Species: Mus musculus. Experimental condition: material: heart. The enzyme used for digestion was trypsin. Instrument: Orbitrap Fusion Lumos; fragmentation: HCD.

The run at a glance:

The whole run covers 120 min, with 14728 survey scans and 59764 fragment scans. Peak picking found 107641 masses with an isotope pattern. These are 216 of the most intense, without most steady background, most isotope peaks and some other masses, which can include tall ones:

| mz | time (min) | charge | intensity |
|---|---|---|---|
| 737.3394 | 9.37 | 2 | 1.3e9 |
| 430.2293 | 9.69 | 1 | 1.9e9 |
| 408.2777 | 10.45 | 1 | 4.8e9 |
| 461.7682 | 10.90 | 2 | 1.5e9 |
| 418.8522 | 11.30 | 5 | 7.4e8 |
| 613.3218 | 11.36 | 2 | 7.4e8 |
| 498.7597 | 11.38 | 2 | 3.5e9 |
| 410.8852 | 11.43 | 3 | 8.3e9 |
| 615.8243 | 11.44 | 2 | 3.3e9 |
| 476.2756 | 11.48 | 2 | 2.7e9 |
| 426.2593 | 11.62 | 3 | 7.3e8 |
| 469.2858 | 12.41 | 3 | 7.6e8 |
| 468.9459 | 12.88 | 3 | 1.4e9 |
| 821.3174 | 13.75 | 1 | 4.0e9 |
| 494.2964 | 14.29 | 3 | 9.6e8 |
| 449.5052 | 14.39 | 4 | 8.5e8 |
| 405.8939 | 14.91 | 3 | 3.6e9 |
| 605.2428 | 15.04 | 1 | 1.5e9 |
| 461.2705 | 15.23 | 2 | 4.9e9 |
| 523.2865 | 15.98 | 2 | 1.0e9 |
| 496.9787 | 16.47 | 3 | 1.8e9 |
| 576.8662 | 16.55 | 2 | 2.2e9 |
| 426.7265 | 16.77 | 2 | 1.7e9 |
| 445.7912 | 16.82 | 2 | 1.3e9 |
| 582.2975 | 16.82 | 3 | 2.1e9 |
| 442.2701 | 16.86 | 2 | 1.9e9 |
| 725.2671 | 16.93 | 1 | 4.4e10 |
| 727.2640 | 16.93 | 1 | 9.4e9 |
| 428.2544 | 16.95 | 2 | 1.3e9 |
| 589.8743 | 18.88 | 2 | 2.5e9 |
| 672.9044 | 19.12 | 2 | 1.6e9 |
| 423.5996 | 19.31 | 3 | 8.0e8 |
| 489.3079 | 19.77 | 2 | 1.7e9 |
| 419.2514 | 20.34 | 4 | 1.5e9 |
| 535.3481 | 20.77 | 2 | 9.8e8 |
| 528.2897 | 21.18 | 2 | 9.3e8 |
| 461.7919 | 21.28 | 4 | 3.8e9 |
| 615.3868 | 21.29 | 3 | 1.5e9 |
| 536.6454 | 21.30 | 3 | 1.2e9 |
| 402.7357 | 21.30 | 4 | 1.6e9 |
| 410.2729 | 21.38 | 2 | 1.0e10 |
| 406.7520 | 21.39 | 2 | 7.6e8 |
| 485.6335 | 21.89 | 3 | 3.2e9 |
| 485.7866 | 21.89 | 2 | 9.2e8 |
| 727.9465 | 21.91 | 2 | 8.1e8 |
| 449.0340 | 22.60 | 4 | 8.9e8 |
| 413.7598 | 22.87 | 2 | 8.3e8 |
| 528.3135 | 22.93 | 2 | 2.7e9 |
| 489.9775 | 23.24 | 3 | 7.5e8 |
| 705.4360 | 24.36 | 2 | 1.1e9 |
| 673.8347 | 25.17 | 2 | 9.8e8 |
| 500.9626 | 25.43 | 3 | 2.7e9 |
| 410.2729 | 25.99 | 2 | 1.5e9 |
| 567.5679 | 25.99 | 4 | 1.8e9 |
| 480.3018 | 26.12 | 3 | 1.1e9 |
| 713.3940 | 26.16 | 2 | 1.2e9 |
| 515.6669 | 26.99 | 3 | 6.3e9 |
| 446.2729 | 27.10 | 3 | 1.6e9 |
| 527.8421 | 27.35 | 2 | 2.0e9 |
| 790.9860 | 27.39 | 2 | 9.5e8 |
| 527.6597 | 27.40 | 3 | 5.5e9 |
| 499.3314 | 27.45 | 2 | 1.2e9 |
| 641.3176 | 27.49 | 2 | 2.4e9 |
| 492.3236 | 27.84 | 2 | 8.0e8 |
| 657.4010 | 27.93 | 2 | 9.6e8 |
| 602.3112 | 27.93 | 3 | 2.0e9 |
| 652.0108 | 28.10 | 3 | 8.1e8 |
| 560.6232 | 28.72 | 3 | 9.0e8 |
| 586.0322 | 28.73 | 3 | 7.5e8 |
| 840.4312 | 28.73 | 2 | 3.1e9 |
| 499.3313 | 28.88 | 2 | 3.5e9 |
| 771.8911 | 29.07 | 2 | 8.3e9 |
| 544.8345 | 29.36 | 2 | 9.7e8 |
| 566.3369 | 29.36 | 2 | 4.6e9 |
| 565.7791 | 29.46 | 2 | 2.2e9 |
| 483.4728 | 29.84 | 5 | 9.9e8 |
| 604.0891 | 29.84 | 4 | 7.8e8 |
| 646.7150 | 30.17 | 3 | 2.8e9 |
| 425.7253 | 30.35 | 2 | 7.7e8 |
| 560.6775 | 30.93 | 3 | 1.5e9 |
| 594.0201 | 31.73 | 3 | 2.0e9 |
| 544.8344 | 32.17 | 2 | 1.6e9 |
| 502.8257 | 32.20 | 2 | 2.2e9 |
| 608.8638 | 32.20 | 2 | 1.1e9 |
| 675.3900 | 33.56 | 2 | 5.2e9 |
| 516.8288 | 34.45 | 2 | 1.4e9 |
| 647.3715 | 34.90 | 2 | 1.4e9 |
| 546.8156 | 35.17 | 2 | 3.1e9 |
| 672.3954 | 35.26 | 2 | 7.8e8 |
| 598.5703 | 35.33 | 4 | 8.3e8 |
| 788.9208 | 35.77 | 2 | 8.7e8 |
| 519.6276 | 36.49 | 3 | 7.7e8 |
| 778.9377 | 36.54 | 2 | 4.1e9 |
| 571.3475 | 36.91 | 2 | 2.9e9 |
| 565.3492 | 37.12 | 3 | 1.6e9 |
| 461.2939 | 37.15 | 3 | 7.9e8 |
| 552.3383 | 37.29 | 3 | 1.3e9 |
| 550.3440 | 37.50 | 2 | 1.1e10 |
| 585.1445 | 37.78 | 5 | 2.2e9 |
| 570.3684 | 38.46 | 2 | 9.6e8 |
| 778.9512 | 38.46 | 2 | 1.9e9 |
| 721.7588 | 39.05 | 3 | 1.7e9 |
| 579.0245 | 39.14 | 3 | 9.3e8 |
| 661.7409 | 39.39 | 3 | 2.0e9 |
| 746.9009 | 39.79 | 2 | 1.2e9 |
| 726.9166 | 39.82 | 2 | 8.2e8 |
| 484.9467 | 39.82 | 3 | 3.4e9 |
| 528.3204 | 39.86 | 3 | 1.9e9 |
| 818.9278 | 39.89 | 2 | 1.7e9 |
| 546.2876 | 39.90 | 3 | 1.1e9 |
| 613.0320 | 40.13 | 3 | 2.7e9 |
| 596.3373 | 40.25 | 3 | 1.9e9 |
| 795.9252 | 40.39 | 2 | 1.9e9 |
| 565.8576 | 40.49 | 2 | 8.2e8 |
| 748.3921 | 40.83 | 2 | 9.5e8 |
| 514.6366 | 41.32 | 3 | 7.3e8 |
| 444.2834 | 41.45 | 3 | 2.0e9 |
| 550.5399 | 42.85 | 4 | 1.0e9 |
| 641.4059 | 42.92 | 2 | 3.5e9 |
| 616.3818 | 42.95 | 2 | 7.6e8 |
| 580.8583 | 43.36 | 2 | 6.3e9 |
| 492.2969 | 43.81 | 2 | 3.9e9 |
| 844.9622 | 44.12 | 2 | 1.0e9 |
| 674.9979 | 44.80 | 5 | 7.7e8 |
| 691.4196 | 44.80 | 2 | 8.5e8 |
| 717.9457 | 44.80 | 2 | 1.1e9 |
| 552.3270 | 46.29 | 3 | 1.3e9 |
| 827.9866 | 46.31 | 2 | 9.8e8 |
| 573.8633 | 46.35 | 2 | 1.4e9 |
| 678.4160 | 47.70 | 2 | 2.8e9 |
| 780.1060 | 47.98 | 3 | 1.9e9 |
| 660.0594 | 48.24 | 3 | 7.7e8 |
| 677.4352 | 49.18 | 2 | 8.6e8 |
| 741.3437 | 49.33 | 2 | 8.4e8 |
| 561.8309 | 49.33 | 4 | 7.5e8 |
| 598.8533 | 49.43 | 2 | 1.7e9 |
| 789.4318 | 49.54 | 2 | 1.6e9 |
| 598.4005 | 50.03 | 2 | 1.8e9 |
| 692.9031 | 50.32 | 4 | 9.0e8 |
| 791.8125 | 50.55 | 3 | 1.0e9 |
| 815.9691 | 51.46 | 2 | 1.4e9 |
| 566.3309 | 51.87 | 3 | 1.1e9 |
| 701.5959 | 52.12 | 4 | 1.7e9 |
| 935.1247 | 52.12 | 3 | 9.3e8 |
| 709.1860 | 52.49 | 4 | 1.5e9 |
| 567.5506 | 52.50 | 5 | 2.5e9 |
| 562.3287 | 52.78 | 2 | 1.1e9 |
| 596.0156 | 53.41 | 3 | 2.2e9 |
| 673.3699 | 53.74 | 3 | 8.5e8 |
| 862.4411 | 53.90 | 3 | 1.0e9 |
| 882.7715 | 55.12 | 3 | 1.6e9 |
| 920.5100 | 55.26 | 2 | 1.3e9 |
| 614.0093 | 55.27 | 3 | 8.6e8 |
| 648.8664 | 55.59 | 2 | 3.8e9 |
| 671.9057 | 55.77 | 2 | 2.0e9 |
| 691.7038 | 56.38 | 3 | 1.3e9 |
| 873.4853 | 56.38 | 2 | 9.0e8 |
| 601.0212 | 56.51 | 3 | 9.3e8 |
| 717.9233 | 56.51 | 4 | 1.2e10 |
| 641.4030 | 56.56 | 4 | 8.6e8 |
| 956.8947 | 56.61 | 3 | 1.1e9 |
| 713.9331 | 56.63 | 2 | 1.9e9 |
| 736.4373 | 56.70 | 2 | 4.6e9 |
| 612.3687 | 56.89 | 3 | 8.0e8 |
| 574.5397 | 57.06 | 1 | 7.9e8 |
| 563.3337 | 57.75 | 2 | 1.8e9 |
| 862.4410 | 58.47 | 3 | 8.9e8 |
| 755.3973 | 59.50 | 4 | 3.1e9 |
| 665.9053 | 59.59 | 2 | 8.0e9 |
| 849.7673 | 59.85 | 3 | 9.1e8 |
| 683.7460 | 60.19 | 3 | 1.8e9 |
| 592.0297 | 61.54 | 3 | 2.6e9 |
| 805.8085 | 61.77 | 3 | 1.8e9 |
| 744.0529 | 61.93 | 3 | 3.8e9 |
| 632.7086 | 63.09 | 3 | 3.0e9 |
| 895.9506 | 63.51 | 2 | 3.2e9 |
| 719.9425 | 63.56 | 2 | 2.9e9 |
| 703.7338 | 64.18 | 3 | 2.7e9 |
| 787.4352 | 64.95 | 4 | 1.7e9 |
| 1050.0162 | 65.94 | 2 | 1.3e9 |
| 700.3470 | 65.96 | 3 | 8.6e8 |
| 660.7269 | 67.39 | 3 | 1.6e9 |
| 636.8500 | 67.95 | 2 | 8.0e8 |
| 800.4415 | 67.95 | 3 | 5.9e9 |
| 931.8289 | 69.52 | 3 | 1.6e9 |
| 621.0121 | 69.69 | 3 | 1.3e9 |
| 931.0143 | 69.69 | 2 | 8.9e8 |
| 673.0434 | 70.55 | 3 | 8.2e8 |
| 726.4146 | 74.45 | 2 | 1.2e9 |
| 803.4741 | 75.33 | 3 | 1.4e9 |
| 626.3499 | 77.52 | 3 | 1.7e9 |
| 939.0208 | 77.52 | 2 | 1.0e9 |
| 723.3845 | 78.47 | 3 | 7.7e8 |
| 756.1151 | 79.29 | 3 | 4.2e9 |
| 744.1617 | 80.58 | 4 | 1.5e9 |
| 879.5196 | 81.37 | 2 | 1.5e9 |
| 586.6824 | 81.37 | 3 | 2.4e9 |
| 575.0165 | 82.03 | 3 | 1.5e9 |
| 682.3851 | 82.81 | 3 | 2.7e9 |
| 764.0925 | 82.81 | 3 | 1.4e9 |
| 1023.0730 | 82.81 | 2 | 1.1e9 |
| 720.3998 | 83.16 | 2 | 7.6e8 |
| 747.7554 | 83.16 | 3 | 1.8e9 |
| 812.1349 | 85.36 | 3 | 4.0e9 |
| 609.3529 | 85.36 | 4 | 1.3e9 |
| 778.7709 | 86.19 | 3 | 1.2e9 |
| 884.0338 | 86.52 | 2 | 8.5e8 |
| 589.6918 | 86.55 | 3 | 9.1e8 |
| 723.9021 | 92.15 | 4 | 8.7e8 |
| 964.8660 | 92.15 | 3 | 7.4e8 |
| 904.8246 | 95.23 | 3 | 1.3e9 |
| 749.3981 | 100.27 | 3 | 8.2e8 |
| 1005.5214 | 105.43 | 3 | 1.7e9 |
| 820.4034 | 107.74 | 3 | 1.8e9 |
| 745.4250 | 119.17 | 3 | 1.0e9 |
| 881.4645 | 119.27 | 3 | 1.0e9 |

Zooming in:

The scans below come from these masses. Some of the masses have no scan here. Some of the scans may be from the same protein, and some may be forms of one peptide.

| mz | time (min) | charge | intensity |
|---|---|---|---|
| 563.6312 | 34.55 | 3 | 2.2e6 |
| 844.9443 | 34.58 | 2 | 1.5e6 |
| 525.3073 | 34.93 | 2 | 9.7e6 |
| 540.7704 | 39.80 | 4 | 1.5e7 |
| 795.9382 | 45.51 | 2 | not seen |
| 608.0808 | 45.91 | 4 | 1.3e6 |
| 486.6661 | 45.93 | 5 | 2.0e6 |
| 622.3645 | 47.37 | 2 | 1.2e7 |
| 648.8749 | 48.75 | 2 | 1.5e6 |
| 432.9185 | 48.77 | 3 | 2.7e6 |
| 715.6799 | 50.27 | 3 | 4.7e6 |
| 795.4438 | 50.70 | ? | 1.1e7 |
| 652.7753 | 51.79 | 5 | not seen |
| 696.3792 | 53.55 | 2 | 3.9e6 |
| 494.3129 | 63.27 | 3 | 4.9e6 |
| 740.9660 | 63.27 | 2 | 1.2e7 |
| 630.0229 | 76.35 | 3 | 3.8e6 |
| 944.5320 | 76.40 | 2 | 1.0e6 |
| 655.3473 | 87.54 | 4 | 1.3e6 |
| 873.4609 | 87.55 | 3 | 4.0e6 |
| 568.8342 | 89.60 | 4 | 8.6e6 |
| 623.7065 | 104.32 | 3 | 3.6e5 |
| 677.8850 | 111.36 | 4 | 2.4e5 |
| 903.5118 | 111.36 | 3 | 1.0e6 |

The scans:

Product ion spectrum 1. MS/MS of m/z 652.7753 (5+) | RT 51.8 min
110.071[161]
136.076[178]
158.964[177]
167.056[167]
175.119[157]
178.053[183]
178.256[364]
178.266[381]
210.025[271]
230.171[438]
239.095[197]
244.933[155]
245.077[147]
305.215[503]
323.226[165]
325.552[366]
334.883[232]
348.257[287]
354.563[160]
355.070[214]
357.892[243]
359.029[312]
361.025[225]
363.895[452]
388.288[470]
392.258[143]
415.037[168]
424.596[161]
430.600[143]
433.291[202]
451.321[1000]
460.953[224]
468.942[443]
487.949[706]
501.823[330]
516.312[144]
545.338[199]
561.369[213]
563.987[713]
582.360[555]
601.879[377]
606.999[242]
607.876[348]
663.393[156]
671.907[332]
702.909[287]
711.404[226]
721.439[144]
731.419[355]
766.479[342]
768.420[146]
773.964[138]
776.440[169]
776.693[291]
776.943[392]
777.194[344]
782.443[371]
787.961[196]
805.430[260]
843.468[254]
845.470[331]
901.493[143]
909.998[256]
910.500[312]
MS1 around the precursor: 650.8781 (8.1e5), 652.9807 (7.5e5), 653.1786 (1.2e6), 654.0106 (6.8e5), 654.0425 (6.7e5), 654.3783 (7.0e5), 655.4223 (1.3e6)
Fragment matches: y1 at 451.321, y2 at 582.360, y3 at 711.404, y4 at 782.443, y5++ at 607.876, y6++ at 671.907, y7++ at 721.439, y9++ at 843.468, b3++ at 433.291, b4++ at 501.823, b4+++ at 334.883, b5++ at 545.338, b5+++ at 363.895, b6++ at 601.879, b7+++ at 430.600, b8++ at 702.909, b8+++ at 468.942, b9++ at 731.419, b9+++ at 487.949, b10++ at 787.961, b11++ at 845.470, b11+++ at 563.987, b12++ at 909.998, b12+++ at 606.999, y6-NH3++ at 663.393, a1 at 348.257, internal DE at 245.077, internal QK[TMTpro] at 561.369, immonium H at 110.071, cleaved tag at 305.215, b12++ 13C at 910.500
Sequence: [TMTpro]-AK[TMTpro]GHSLSDGLDEVQK[TMTpro]AEMK[TMTpro], 99%
Protein: Metaxin-2 (Mtx2, O88441)

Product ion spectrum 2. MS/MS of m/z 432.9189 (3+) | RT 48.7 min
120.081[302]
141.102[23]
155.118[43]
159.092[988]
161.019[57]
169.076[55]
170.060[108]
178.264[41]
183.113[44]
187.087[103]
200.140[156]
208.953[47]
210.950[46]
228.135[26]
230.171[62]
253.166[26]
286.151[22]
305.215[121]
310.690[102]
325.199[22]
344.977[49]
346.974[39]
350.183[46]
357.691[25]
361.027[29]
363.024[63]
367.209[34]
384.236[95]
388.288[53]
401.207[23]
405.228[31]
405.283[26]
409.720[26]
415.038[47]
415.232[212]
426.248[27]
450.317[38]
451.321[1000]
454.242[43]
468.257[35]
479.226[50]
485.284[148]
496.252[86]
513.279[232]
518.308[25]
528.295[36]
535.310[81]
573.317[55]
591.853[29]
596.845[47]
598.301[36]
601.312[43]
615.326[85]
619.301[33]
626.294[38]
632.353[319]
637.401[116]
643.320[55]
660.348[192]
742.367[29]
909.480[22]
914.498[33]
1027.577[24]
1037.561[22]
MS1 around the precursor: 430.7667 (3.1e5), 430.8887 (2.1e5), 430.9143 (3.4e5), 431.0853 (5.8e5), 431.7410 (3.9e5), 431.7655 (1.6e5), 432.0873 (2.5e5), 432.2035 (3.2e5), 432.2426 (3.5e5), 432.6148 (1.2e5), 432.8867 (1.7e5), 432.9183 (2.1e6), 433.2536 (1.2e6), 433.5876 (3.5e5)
Fragment matches: y1 at 451.321, y2 at 637.401, y5++ at 535.310, y6++ at 591.853, b2 at 228.135, b3 at 384.236, b4 at 513.279, b5 at 660.348, y2-NH3++ at 310.690, b3-NH3 at 367.209, b4-NH3 at 496.252, b5-NH3 at 643.320, a2 at 200.140, a4 at 485.284, a5 at 632.353, internal RE at 286.151, internal REFW at 619.301, immonium F at 120.081, immonium W at 159.092, cleaved tag at 305.215
Sequence: NLREFWK[TMTpro], 99%
Protein: Isovaleryl-CoA dehydrogenase, mitochondrial (Ivd, Q9JHI5)

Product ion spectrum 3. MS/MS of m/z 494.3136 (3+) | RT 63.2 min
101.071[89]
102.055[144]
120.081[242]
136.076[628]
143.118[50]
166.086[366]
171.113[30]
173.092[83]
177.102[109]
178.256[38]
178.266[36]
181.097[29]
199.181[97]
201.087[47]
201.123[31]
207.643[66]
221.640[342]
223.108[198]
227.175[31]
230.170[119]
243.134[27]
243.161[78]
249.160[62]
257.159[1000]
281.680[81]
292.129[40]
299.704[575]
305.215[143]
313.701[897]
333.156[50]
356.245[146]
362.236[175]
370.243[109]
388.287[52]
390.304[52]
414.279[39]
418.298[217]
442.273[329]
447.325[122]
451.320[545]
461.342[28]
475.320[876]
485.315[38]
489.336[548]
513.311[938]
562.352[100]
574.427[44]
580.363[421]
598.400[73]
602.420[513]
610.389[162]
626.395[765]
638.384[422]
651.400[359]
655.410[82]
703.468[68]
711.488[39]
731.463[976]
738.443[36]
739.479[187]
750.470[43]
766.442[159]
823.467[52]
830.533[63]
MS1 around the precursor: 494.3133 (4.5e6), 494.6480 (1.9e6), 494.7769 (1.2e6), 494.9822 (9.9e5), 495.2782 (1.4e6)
Fragment matches: y1 at 451.320, y2 at 580.363, y3 at 651.400, y4 at 750.470, b1 at 418.298, b2 at 489.336, b3 at 602.420, b4 at 731.463, b5 at 830.533, y2-H2O at 562.352, y2-H2O++ at 281.680, a1 at 390.304, a2 at 461.342, a3 at 574.427, a4 at 703.468, immonium E at 102.055, cleaved tag at 305.215
Sequence: [TMTpro]-LALEVAEK[TMTpro], 99%
Protein: Trafficking protein particle complex subunit 4 (Trappc4, Q9ES56)

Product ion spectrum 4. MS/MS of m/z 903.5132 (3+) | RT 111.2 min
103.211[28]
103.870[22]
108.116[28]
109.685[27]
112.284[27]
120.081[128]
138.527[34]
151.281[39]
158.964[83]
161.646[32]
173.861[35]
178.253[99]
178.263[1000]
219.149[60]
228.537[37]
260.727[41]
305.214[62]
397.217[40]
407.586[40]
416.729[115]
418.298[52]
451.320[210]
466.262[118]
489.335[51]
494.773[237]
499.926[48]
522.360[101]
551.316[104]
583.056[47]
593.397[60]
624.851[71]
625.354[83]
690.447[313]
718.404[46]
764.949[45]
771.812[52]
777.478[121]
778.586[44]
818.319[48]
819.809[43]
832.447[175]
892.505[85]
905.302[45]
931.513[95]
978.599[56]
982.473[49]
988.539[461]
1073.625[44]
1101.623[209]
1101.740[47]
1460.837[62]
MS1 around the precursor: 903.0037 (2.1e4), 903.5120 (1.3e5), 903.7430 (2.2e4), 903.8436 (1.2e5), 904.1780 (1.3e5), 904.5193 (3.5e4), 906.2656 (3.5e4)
Fragment matches: y1 at 451.320, y2 at 522.360, y3 at 593.397, y4 at 690.447, y5 at 777.478, y6 at 892.505, y12 at 1460.837, b1 at 418.298, b2 at 489.335, b6 at 832.447, b7 at 931.513, b8 at 988.539, b9 at 1101.623, a9 at 1073.625, immonium F at 120.081, cleaved tag at 305.214
Sequence: [TMTpro]-LAGGNDVGIFVAGVLEDSPAAK[TMTpro], 98%
Protein: Tight junction protein 1 (Tjp1, P39447)

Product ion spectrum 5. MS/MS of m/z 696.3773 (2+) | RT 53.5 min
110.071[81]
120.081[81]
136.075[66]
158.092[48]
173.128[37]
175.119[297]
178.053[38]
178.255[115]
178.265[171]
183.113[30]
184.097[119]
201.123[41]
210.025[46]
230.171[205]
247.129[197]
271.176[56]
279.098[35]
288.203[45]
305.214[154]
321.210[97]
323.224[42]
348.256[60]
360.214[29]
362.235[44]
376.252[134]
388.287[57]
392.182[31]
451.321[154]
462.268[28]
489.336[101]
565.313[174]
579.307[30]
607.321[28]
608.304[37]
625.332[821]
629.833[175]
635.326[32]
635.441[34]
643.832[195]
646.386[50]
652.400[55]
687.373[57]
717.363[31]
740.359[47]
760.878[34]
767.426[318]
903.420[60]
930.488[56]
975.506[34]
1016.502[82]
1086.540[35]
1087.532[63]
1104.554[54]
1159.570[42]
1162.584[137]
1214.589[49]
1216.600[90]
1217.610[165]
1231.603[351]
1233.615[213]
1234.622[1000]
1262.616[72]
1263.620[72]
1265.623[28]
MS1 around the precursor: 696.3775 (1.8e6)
Fragment matches: y1 at 175.119, y2 at 288.203, y4 at 462.268, y5 at 625.332, y6 at 740.359, y7 at 903.420, y8 at 1016.502, b1 at 376.252, b2 at 489.336, b3 at 652.400, b4 at 767.426, b5 at 930.488, b7 at 1104.554, y1-NH3 at 158.092, y2-NH3 at 271.176, y5-H2O at 607.321, y5-NH3 at 608.304, b7-H2O at 1086.540, a1 at 348.256, p-H2O++ at 687.373, internal LYD at 392.182, immonium Y at 136.075, cleaved tag at 305.214
Sequence: [TMTpro]-ALYDYSSLR, 99%
Protein: EGF domain-specific O-linked N-acetylglucosamine transferase (Eogt, Q8BYW9)

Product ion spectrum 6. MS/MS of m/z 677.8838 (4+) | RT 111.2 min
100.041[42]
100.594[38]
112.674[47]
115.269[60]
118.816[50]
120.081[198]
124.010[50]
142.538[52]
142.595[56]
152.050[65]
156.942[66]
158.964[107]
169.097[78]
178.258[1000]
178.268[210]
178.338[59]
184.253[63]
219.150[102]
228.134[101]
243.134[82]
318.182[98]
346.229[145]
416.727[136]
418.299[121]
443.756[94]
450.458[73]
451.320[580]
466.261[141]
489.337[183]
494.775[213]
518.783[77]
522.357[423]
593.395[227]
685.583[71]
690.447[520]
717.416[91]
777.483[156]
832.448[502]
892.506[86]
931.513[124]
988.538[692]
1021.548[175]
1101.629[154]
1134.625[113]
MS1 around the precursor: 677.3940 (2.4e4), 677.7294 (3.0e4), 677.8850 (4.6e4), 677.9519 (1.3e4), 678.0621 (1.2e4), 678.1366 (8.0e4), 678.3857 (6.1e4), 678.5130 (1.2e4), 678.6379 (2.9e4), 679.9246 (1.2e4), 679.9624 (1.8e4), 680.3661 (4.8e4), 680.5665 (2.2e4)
Same neutral mass as scan 4, in a different charge state and at about the same time. The peaks in common include that scan's b8, b9, y1, y2, y3, y4, y5 and y6.
Fragment matches: y1 at 451.320, y2 at 522.357, y3 at 593.395, y4 at 690.447, y5 at 777.483, y6 at 892.506, y7 at 1021.548, y8 at 1134.625, b1 at 418.299, b2 at 489.337, b5 at 717.416, b6 at 832.448, b7 at 931.513, b8 at 988.538, b9 at 1101.629, internal PA at 169.097, internal VAG at 228.134, internal LE at 243.134, internal GIF at 318.182, immonium F at 120.081
Sequence: [TMTpro]-LAGGNDVGIFVAGVLEDSPAAK[TMTpro], 99%
Protein: Tight junction protein 1 (Tjp1, P39447)

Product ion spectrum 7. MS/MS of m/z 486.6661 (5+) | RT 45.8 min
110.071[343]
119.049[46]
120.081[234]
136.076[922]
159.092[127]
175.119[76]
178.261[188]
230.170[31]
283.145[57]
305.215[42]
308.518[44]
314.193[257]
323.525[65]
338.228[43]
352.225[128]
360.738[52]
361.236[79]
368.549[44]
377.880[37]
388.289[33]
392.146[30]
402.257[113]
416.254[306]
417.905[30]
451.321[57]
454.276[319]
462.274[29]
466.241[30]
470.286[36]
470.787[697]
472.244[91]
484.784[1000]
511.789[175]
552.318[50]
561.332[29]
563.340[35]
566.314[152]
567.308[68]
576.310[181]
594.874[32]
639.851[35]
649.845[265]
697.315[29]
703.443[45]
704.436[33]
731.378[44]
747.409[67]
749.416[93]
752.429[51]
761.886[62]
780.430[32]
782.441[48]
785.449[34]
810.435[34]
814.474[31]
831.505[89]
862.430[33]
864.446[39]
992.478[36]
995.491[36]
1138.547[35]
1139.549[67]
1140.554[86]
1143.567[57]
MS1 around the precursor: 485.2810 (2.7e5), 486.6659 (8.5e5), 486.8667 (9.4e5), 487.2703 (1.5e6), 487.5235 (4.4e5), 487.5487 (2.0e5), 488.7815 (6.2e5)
Fragment matches: y1 at 175.119, y4++ at 361.236, y5++ at 454.276, y6++ at 511.789, y7++ at 576.310, y8++ at 649.845, y9++ at 731.378, b3 at 703.443, b3++ at 352.225, b4 at 831.505, b4++ at 416.254, b5++ at 484.784, b5+++ at 323.525, b6++ at 566.314, b6+++ at 377.880, b7++ at 639.851, b9++ at 761.886, y4-NH3 at 704.436, y7-H2O++ at 567.308, b4-NH3 at 814.474, p+++ at 810.435, internal FED at 392.146, immonium H at 110.071, immonium F at 120.081, immonium Y at 136.076, immonium W at 159.092, cleaved tag at 305.215
Sequence: [TMTpro]-RIEQHYFEDWGK[TMTpro]GR, 99%
Protein: Metaxin-2 (Mtx2, O88441)

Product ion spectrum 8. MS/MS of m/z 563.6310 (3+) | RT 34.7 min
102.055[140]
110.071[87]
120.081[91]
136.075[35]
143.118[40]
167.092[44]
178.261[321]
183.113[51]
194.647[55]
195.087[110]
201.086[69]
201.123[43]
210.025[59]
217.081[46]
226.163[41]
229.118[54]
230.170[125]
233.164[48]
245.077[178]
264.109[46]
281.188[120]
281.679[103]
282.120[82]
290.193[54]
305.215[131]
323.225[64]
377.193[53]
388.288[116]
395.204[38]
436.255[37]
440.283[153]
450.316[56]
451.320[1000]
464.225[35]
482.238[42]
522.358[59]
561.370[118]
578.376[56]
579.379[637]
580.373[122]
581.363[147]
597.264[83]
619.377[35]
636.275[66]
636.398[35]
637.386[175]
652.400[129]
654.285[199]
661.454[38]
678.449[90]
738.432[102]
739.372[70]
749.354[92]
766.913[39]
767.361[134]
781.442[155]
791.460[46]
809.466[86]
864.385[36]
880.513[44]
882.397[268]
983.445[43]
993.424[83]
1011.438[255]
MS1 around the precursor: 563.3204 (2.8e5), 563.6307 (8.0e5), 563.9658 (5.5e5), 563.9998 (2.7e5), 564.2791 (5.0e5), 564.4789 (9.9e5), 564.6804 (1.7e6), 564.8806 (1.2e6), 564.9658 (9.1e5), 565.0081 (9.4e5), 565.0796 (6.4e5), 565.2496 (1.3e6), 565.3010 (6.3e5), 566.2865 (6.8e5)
Fragment matches: y1 at 451.320, y1++ at 226.163, y2 at 579.379, y2++ at 290.193, y3 at 678.449, b2 at 195.087, b3 at 282.120, b4 at 395.204, b5 at 482.238, b6 at 597.264, b7 at 654.285, b9 at 882.397, b10 at 1011.438, y2-H2O at 561.370, y2-NH3++ at 281.679, b3-H2O at 264.109, b4-H2O at 377.193, b5-H2O at 464.225, b7-H2O at 636.275, b8-H2O at 749.354, b9-H2O at 864.385, b10-H2O at 993.424, a2 at 167.092, a10 at 983.445, internal SL-H2O at 183.113, internal SL at 201.123, internal DE-CO at 217.081, internal LD at 229.118, internal DE at 245.077, immonium E at 102.055, immonium H at 110.071, cleaved tag at 305.215
Sequence: GHSLSDGLDEVQK[TMTpro], 99%
Protein: Metaxin-2 (Mtx2, O88441)

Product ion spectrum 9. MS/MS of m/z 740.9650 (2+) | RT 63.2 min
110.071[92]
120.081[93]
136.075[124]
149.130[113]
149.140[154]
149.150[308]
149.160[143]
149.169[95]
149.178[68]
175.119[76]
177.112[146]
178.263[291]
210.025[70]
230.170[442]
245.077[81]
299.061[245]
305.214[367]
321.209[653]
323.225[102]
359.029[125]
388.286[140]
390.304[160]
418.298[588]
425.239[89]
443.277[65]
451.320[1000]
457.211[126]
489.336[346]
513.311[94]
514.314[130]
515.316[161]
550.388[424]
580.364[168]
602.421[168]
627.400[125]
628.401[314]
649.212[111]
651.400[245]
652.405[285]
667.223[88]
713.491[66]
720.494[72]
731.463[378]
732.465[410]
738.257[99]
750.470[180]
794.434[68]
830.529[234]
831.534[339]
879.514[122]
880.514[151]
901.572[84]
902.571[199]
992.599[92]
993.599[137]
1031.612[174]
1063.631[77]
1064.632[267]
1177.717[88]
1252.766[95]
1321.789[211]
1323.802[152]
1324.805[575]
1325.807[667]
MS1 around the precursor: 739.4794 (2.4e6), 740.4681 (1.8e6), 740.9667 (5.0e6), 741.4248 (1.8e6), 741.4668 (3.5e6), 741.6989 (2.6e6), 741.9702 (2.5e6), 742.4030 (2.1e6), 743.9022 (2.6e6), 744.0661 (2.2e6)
Same neutral mass as scan 3, at another charge and at about the same time. The peaks in common include scan 3's b2, b3, b4, b5, y1, y2, y3 and y4.
Fragment matches: y1 at 451.320, y2 at 580.364, y3 at 651.400, y4 at 750.470, y5 at 879.514, y6 at 992.599, y7 at 1063.631, b1 at 418.298, b2 at 489.336, b3 at 602.421, b4 at 731.463, b5 at 830.529, b6 at 901.572, a1 at 390.304, cleaved tag at 305.214
Sequence: [TMTpro]-LALEVAEK[TMTpro], 99%
Protein: Trafficking protein particle complex subunit 4 (Trappc4, Q9ES56)

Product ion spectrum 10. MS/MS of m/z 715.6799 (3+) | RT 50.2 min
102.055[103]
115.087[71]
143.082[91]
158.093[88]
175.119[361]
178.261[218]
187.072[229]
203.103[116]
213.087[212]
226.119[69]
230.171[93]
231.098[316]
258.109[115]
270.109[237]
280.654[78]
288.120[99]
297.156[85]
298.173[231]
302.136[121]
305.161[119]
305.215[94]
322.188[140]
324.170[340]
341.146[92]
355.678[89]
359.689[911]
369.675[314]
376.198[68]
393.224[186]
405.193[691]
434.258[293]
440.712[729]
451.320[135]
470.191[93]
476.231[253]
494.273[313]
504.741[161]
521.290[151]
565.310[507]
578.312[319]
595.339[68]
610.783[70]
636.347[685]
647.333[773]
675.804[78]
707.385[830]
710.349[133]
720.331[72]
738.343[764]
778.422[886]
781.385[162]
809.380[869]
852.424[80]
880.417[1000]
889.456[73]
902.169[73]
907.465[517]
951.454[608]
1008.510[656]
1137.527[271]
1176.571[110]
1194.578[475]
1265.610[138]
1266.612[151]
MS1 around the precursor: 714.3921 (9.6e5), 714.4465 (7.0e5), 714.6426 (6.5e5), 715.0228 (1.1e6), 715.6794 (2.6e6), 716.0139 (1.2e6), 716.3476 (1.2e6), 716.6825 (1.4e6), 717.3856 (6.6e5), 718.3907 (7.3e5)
Fragment matches: y1 at 175.119, y2 at 322.188, y3 at 393.224, y4 at 494.273, y5 at 565.310, y6 at 636.347, y7 at 707.385, y8 at 778.422, y9 at 907.465, y10 at 1008.510, y12 at 1194.578, y13 at 1265.610, b1 at 434.258, b2 at 521.290, b3 at 578.312, b4 at 738.343, b5 at 809.380, b6 at 880.417, b7 at 951.454, b9 at 1137.527, y1-NH3 at 158.093, y2-NH3 at 305.161, y3-NH3 at 376.198, y9-H2O at 889.456, y12-H2O at 1176.571, b4-H2O at 720.331, a4 at 710.349, a5 at 781.385, a6 at 852.424, internal AA-CO at 115.087, internal AA at 143.082, internal GE at 187.072, internal ET-CO at 203.103, internal ET-H2O at 213.087, internal ET at 231.098, internal AGE at 258.109, internal GET-H2O at 270.109, internal GET at 288.120, internal TEA at 302.136, immonium E at 102.055, cleaved tag at 305.215, y13 13C at 1266.612
Sequence: [TMTpro]-ESGC[Carbamidomethyl]AAAGETEAAAATAFR, 99%
Protein: Protein FAM177A1 (Fam177a1, Q8BR63)

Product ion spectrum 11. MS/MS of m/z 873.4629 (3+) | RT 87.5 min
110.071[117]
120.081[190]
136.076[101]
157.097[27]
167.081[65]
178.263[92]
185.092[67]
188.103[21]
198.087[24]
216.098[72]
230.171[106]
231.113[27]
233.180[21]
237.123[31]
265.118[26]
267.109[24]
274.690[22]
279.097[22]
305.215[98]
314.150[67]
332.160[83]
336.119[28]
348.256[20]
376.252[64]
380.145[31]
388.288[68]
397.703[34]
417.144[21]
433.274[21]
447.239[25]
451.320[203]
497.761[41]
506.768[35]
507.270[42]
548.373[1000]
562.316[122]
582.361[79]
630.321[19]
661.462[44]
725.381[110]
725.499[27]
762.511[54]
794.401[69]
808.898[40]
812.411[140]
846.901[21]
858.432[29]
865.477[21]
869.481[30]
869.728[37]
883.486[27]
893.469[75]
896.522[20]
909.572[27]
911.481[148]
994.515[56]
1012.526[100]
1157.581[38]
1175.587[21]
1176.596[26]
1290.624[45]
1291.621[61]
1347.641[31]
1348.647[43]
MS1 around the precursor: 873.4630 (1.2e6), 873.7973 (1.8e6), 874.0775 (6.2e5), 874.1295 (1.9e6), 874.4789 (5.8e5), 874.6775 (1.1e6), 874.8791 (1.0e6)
Fragment matches: y1 at 451.320, y2 at 548.373, y2++ at 274.690, y3 at 661.462, y4 at 762.511, y5 at 909.572, b1 at 376.252, b2 at 433.274, b3 at 562.316, b4 at 725.381, b5 at 812.411, b6 at 911.481, b7 at 1012.526, b8 at 1175.587, b9 at 1290.624, b10 at 1347.641, b5-H2O at 794.401, b6-H2O at 893.469, b7-H2O at 994.515, b8-H2O at 1157.581, a1 at 348.256, a6 at 883.486, internal NT-CO at 188.103, internal NT-H2O at 198.087, internal NT at 216.098, internal TY-CO at 237.123, internal TY at 265.118, internal YD at 279.097, internal YDG at 336.119, internal EYS at 380.145, immonium F at 120.081, immonium Y at 136.076, cleaved tag at 305.215, b8 13C at 1176.596, b9 13C at 1291.621, b10 13C at 1348.647
Sequence: [TMTpro]-AGEYSVTYDGFNTFTIPK[TMTpro], 99%
Protein: Major urinary protein 11 (Mup11, P04938) (or a close relative)

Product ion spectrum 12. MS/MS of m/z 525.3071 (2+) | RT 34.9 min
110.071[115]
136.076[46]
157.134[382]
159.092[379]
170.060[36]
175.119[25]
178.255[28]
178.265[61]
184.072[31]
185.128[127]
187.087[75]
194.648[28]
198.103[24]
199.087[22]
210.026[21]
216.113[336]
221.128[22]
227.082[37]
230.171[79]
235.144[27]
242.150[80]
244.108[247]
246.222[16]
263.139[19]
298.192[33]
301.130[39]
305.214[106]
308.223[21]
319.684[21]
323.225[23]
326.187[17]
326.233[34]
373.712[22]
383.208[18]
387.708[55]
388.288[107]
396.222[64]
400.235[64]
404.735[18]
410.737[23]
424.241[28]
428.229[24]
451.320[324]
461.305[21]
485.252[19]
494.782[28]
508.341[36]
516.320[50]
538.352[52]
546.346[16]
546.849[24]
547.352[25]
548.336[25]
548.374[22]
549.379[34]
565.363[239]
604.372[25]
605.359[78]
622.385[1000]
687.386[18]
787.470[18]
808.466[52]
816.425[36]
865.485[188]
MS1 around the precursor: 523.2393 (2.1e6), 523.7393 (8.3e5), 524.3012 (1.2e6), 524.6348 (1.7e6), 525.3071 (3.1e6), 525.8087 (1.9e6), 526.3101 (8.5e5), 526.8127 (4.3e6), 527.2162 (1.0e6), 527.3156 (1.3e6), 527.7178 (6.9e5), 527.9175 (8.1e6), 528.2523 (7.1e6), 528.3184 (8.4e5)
Fragment matches: y1 at 451.320, y2 at 565.363, y3 at 622.385, y4 at 808.466, y4++ at 404.735, y5 at 865.485, b2 at 185.128, b3 at 242.150, b4 at 428.229, b5 at 485.252, y2-H2O at 547.352, y2-NH3 at 548.336, y3-H2O at 604.372, y3-NH3 at 605.359, y4-NH3++ at 396.222, a2 at 157.134, a4 at 400.235, internal GW-CO at 216.113, internal GW at 244.108, internal GWG at 301.130, immonium W at 159.092, cleaved tag at 305.214
Sequence: AIGWGNK[TMTpro], 98%
Protein: Metaxin-2 (Mtx2, O88441)

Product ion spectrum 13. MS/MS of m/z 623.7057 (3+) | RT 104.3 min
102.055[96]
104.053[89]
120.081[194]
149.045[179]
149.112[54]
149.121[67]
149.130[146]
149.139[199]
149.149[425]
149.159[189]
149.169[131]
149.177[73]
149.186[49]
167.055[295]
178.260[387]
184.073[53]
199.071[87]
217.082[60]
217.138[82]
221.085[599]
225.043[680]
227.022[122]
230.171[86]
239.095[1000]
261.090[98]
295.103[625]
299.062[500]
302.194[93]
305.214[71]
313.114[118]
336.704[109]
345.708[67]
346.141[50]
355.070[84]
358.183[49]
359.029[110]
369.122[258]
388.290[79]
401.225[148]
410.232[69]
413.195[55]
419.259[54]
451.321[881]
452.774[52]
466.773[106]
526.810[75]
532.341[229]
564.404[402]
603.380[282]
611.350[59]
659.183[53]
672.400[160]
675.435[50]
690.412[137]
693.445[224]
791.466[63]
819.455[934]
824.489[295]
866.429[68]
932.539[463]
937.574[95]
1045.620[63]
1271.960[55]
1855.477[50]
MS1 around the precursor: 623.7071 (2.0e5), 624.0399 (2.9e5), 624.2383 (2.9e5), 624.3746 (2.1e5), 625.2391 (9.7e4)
Fragment matches: y1 at 451.321, y2 at 564.404, y3 at 693.445, y4 at 824.489, y5 at 937.574, b1 at 419.259, b2 at 532.341, b3 at 603.380, b4 at 690.412, b5 at 819.455, b6 at 932.539, b7 at 1045.620, y3-H2O at 675.435, b4-H2O at 672.400, immonium E at 102.055, immonium M at 104.053, cleaved tag at 305.214
Sequence: [TMTpro]-NIASEIIMEIK[TMTpro], 99%
Protein: Endothelin-converting enzyme 1 (Ece1, Q4PZA2)

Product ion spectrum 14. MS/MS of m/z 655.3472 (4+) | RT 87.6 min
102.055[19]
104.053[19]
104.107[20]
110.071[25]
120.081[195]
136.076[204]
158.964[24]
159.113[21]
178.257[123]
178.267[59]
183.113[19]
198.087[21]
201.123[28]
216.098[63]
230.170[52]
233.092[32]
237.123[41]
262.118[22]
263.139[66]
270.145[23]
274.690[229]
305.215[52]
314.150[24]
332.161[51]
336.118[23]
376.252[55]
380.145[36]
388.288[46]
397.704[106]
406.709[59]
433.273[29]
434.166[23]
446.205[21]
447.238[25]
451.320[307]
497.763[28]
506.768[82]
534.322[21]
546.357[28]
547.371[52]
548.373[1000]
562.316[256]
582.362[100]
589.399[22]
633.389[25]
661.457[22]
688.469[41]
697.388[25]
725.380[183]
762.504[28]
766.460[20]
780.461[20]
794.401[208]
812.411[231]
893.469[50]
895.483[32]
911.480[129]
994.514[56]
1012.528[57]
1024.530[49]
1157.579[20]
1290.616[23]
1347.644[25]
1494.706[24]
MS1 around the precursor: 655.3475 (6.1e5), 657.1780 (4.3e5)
Same neutral mass as scan 11, in a different charge state and at about the same time. The peaks in common include scan 11's b7, b9, b10, y1, y2, y2++, y3 and y4.
Fragment matches: y1 at 451.320, y2 at 548.373, y2++ at 274.690, y3 at 661.457, y4 at 762.504, b1 at 376.252, b2 at 433.273, b3 at 562.316, b4 at 725.380, b5 at 812.411, b6 at 911.480, b7 at 1012.528, b9 at 1290.616, b10 at 1347.644, b11 at 1494.706, b5-H2O at 794.401, b6-H2O at 893.469, b7-H2O at 994.514, b8-H2O at 1157.579, a3 at 534.322, a4 at 697.388, internal VT-H2O at 183.113, internal NT-H2O at 198.087, internal VT at 201.123, internal NT at 216.098, internal FN at 262.118, internal YDG at 336.118, internal EYS at 380.145, internal DGFN at 434.166, immonium E at 102.055, immonium F at 120.081, immonium Y at 136.076, cleaved tag at 305.215
Sequence: [TMTpro]-AGEYSVTYDGFNTFTIPK[TMTpro], 99%
Protein: Major urinary protein 11 (Mup11, P04938) (or a close relative)

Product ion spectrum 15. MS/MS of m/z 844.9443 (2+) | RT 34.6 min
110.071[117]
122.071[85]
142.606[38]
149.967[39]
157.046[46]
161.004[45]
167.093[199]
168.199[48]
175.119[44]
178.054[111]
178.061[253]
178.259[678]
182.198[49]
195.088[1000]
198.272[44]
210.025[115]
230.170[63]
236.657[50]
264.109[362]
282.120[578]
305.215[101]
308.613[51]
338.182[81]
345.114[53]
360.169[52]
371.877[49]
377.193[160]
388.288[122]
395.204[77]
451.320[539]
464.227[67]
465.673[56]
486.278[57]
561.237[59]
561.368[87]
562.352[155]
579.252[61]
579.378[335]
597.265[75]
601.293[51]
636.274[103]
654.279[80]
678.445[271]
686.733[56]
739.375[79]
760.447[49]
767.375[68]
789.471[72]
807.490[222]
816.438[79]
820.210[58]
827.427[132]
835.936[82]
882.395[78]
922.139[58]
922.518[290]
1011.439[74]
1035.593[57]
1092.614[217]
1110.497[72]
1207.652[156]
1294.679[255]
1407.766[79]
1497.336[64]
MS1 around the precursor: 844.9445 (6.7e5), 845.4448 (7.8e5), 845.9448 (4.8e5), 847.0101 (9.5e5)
The same neutral mass as scan 8, at another charge and at about the same time. The peaks in common include that scan's b4, b6, b7, b9, b10, y1, y2 and y3.
Fragment matches: y1 at 451.320, y2 at 579.378, y3 at 678.445, y4 at 807.490, y5 at 922.518, y6 at 1035.593, y7 at 1092.614, y8 at 1207.652, y9 at 1294.679, y10 at 1407.766, y12++ at 816.438, b2 at 195.088, b3 at 282.120, b4 at 395.204, b6 at 597.265, b7 at 654.279, b8 at 767.375, b9 at 882.395, b10 at 1011.439, b11 at 1110.497, y2-H2O at 561.368, y2-NH3 at 562.352, y4-H2O at 789.471, b3-H2O at 264.109, b4-H2O at 377.193, b5-H2O at 464.227, b6-H2O at 579.252, b7-H2O at 636.274, a2 at 167.093, a8 at 739.375, p-H2O++ at 835.936, internal HSL at 338.182, immonium H at 110.071, cleaved tag at 305.215
Sequence: GHSLSDGLDEVQK[TMTpro], 99%
Protein: Metaxin-2 (Mtx2, O88441)

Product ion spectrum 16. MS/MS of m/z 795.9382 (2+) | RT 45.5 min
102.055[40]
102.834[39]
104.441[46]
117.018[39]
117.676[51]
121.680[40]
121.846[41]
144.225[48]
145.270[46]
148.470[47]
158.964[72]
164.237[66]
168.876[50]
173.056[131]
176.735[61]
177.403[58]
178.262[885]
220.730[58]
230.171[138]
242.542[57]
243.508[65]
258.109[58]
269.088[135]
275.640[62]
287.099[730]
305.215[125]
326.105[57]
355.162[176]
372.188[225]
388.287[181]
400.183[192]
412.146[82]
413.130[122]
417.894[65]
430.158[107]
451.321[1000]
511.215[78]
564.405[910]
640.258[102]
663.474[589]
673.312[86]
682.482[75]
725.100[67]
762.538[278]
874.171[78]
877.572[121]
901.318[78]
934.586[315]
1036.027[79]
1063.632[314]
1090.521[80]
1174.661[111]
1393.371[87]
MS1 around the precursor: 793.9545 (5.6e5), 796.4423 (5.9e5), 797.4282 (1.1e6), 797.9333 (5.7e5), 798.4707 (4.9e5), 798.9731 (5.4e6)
Fragment matches: y1 at 451.321, y2 at 564.405, y3 at 663.474, y4 at 762.538, y5 at 877.572, y6 at 934.586, y7 at 1063.632, b2 at 173.056, b3 at 287.099, b4 at 400.183, y8-NH3 at 1174.661, b3-H2O at 269.088, b5-NH3 at 511.215, b6-NH3 at 640.258, a4 at 372.188, internal QE at 258.109, internal QEGD at 430.158, immonium E at 102.055, cleaved tag at 305.215
Sequence: DGNIQEGDVVLK[TMTpro], 99%
Protein: Tight junction protein 1 (Tjp1, P39447)

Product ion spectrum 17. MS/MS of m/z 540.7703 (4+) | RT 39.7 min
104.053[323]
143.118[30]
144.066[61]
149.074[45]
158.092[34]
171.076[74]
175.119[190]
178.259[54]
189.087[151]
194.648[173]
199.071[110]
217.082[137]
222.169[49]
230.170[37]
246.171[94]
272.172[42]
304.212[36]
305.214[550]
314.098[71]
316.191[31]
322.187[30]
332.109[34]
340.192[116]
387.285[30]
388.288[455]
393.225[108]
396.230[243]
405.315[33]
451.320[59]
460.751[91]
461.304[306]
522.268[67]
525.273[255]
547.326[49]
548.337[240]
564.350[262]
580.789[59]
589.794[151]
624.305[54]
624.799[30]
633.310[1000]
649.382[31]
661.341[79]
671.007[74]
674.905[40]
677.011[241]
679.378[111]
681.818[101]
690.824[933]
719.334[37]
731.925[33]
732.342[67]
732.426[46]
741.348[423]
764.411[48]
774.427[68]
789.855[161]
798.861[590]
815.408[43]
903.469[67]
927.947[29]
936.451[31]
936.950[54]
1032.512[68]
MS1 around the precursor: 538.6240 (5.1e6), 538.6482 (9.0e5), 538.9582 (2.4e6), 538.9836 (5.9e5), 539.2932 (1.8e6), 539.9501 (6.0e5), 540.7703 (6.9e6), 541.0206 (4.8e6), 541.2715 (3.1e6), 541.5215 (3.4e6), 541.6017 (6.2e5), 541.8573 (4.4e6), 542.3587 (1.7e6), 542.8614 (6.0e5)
Fragment matches: y1 at 175.119, y2 at 322.187, y3 at 393.225, y4 at 522.268, y6++ at 396.230, y7++ at 460.751, y8++ at 525.273, y9++ at 589.794, y10++ at 633.310, y11++ at 690.824, y12++ at 741.348, y13++ at 798.861, y14+++ at 677.011, b2 at 564.350, b3 at 679.378, b3++ at 340.192, y1-NH3 at 158.092, y5-NH3 at 661.341, y6-NH3 at 774.427, y7-NH3 at 903.469, y8-NH3 at 1032.512, y9-H2O++ at 580.789, y10-H2O++ at 624.305, y10-NH3++ at 624.799, y11-H2O++ at 681.818, y12-H2O++ at 732.342, y13-H2O++ at 789.855, b2-NH3 at 547.326, internal DT-CO at 189.087, internal DT-H2O at 199.071, internal DT at 217.082, internal DTD-H2O at 314.098, internal DTD at 332.109, internal K[TMTpro]D at 548.337, internal K[TMTpro]DT at 649.382, internal K[TMTpro]DTD at 764.411, immonium M at 104.053, cleaved tag at 305.214
Sequence: MK[TMTpro]DTDSEEEIREAFR, 99%
Protein: Calmodulin-1 (Calm1, P0DP26) (or a close relative)

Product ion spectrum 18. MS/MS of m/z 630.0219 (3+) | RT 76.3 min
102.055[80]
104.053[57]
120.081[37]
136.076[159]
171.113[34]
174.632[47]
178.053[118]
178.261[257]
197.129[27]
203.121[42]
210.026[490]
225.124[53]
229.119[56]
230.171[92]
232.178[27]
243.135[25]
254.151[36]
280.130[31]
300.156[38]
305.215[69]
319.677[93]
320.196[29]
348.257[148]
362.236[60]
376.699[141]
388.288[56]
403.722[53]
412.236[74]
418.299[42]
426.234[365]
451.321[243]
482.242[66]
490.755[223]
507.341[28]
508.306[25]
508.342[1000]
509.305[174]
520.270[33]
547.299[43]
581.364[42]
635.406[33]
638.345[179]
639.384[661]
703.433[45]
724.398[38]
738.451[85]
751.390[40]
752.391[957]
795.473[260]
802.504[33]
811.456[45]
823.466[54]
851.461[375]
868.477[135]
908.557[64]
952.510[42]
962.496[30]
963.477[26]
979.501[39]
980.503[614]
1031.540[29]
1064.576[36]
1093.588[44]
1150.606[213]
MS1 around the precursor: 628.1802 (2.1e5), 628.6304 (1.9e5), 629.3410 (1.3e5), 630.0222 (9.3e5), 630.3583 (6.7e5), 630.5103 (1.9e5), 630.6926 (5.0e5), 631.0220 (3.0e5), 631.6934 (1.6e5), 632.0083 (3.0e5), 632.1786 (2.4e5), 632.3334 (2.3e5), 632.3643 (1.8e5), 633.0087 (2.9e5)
Fragment matches: y1 at 451.321, y2 at 508.342, y3 at 639.384, y3++ at 320.196, y4 at 738.451, y5 at 795.473, y6 at 908.557, b1 at 362.236, b2 at 509.305, b3 at 638.345, b4 at 752.391, b5 at 851.461, b6 at 980.503, b7 at 1093.588, b8 at 1150.606, b6-H2O at 962.496, b6-NH3 at 963.477, a4 at 724.398, a5 at 823.466, a6 at 952.510, internal LG at 171.113, internal EL-H2O at 225.124, internal VE at 229.119, internal EL at 243.135, internal ELG at 300.156, immonium E at 102.055, immonium M at 104.053, immonium F at 120.081, cleaved tag at 305.215
Sequence: [TMTpro]-GFENVELGVMGK[TMTpro], 99%
Protein: Protein FAM177A1 (Fam177a1, Q8BR63)

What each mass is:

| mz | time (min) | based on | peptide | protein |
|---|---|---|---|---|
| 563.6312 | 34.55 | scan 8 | GHSLSDGLDEVQK[TMTpro] | Mtx2 |
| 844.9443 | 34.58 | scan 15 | GHSLSDGLDEVQK[TMTpro] | Mtx2 |
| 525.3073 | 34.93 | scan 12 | AIGWGNK[TMTpro] | Mtx2 |
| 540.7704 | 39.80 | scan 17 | MK[TMTpro]DTDSEEEIREAFR | Calm1 (or a close relative) |
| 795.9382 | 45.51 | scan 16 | DGNIQEGDVVLK[TMTpro] | Tjp1 |
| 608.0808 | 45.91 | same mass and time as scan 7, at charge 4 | [TMTpro]-RIEQHYFEDWGK[TMTpro]GR | Mtx2 |
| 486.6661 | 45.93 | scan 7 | [TMTpro]-RIEQHYFEDWGK[TMTpro]GR | Mtx2 |
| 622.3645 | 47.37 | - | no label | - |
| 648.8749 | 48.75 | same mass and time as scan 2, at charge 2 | NLREFWK[TMTpro] | Ivd |
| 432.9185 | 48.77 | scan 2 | NLREFWK[TMTpro] | Ivd |
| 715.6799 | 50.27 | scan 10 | [TMTpro]-ESGC[Carbamidomethyl]AAAGETEAAAATAFR | Fam177a1 |
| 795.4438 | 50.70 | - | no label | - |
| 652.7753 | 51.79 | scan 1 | [TMTpro]-AK[TMTpro]GHSLSDGLDEVQK[TMTpro]AEMK[TMTpro] | Mtx2 |
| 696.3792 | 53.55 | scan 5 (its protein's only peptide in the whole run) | [TMTpro]-ALYDYSSLR | Eogt (rests on one peptide) |
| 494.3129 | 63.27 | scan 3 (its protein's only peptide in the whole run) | [TMTpro]-LALEVAEK[TMTpro] | Trappc4 (rests on one peptide) |
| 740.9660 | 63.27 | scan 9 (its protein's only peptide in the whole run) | [TMTpro]-LALEVAEK[TMTpro] | Trappc4 (rests on one peptide) |
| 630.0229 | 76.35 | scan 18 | [TMTpro]-GFENVELGVMGK[TMTpro] | Fam177a1 |
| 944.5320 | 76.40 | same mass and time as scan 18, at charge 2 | [TMTpro]-GFENVELGVMGK[TMTpro] | Fam177a1 |
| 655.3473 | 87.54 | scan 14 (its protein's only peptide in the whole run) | [TMTpro]-AGEYSVTYDGFNTFTIPK[TMTpro] | Mup11 (or a close relative) (rests on one peptide) |
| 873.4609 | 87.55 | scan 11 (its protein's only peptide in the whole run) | [TMTpro]-AGEYSVTYDGFNTFTIPK[TMTpro] | Mup11 (or a close relative) (rests on one peptide) |
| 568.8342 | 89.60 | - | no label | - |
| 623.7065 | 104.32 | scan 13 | [TMTpro]-NIASEIIMEIK[TMTpro] | Ece1 |
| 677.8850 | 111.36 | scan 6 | [TMTpro]-LAGGNDVGIFVAGVLEDSPAAK[TMTpro] | Tjp1 |
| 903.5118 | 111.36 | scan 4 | [TMTpro]-LAGGNDVGIFVAGVLEDSPAAK[TMTpro] | Tjp1 |

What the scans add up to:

- Scans 1, 7, 8, 12 and 15: 4 peptides of Metaxin-2 (Mtx2, O88441). These scans cover residues 94-112, 171-177 and 248-261 of its 263 residues.
- Scans 4, 6 and 16: 2 peptides of Tight junction protein 1 (Tjp1, P39447). These scans cover residues 220-231 and 437-458 of its 1745 residues.
- Scans 10 and 18: 2 peptides of Protein FAM177A1 (Fam177a1, Q8BR63). These scans cover residues 4-22 and 33-44 of its 207 residues.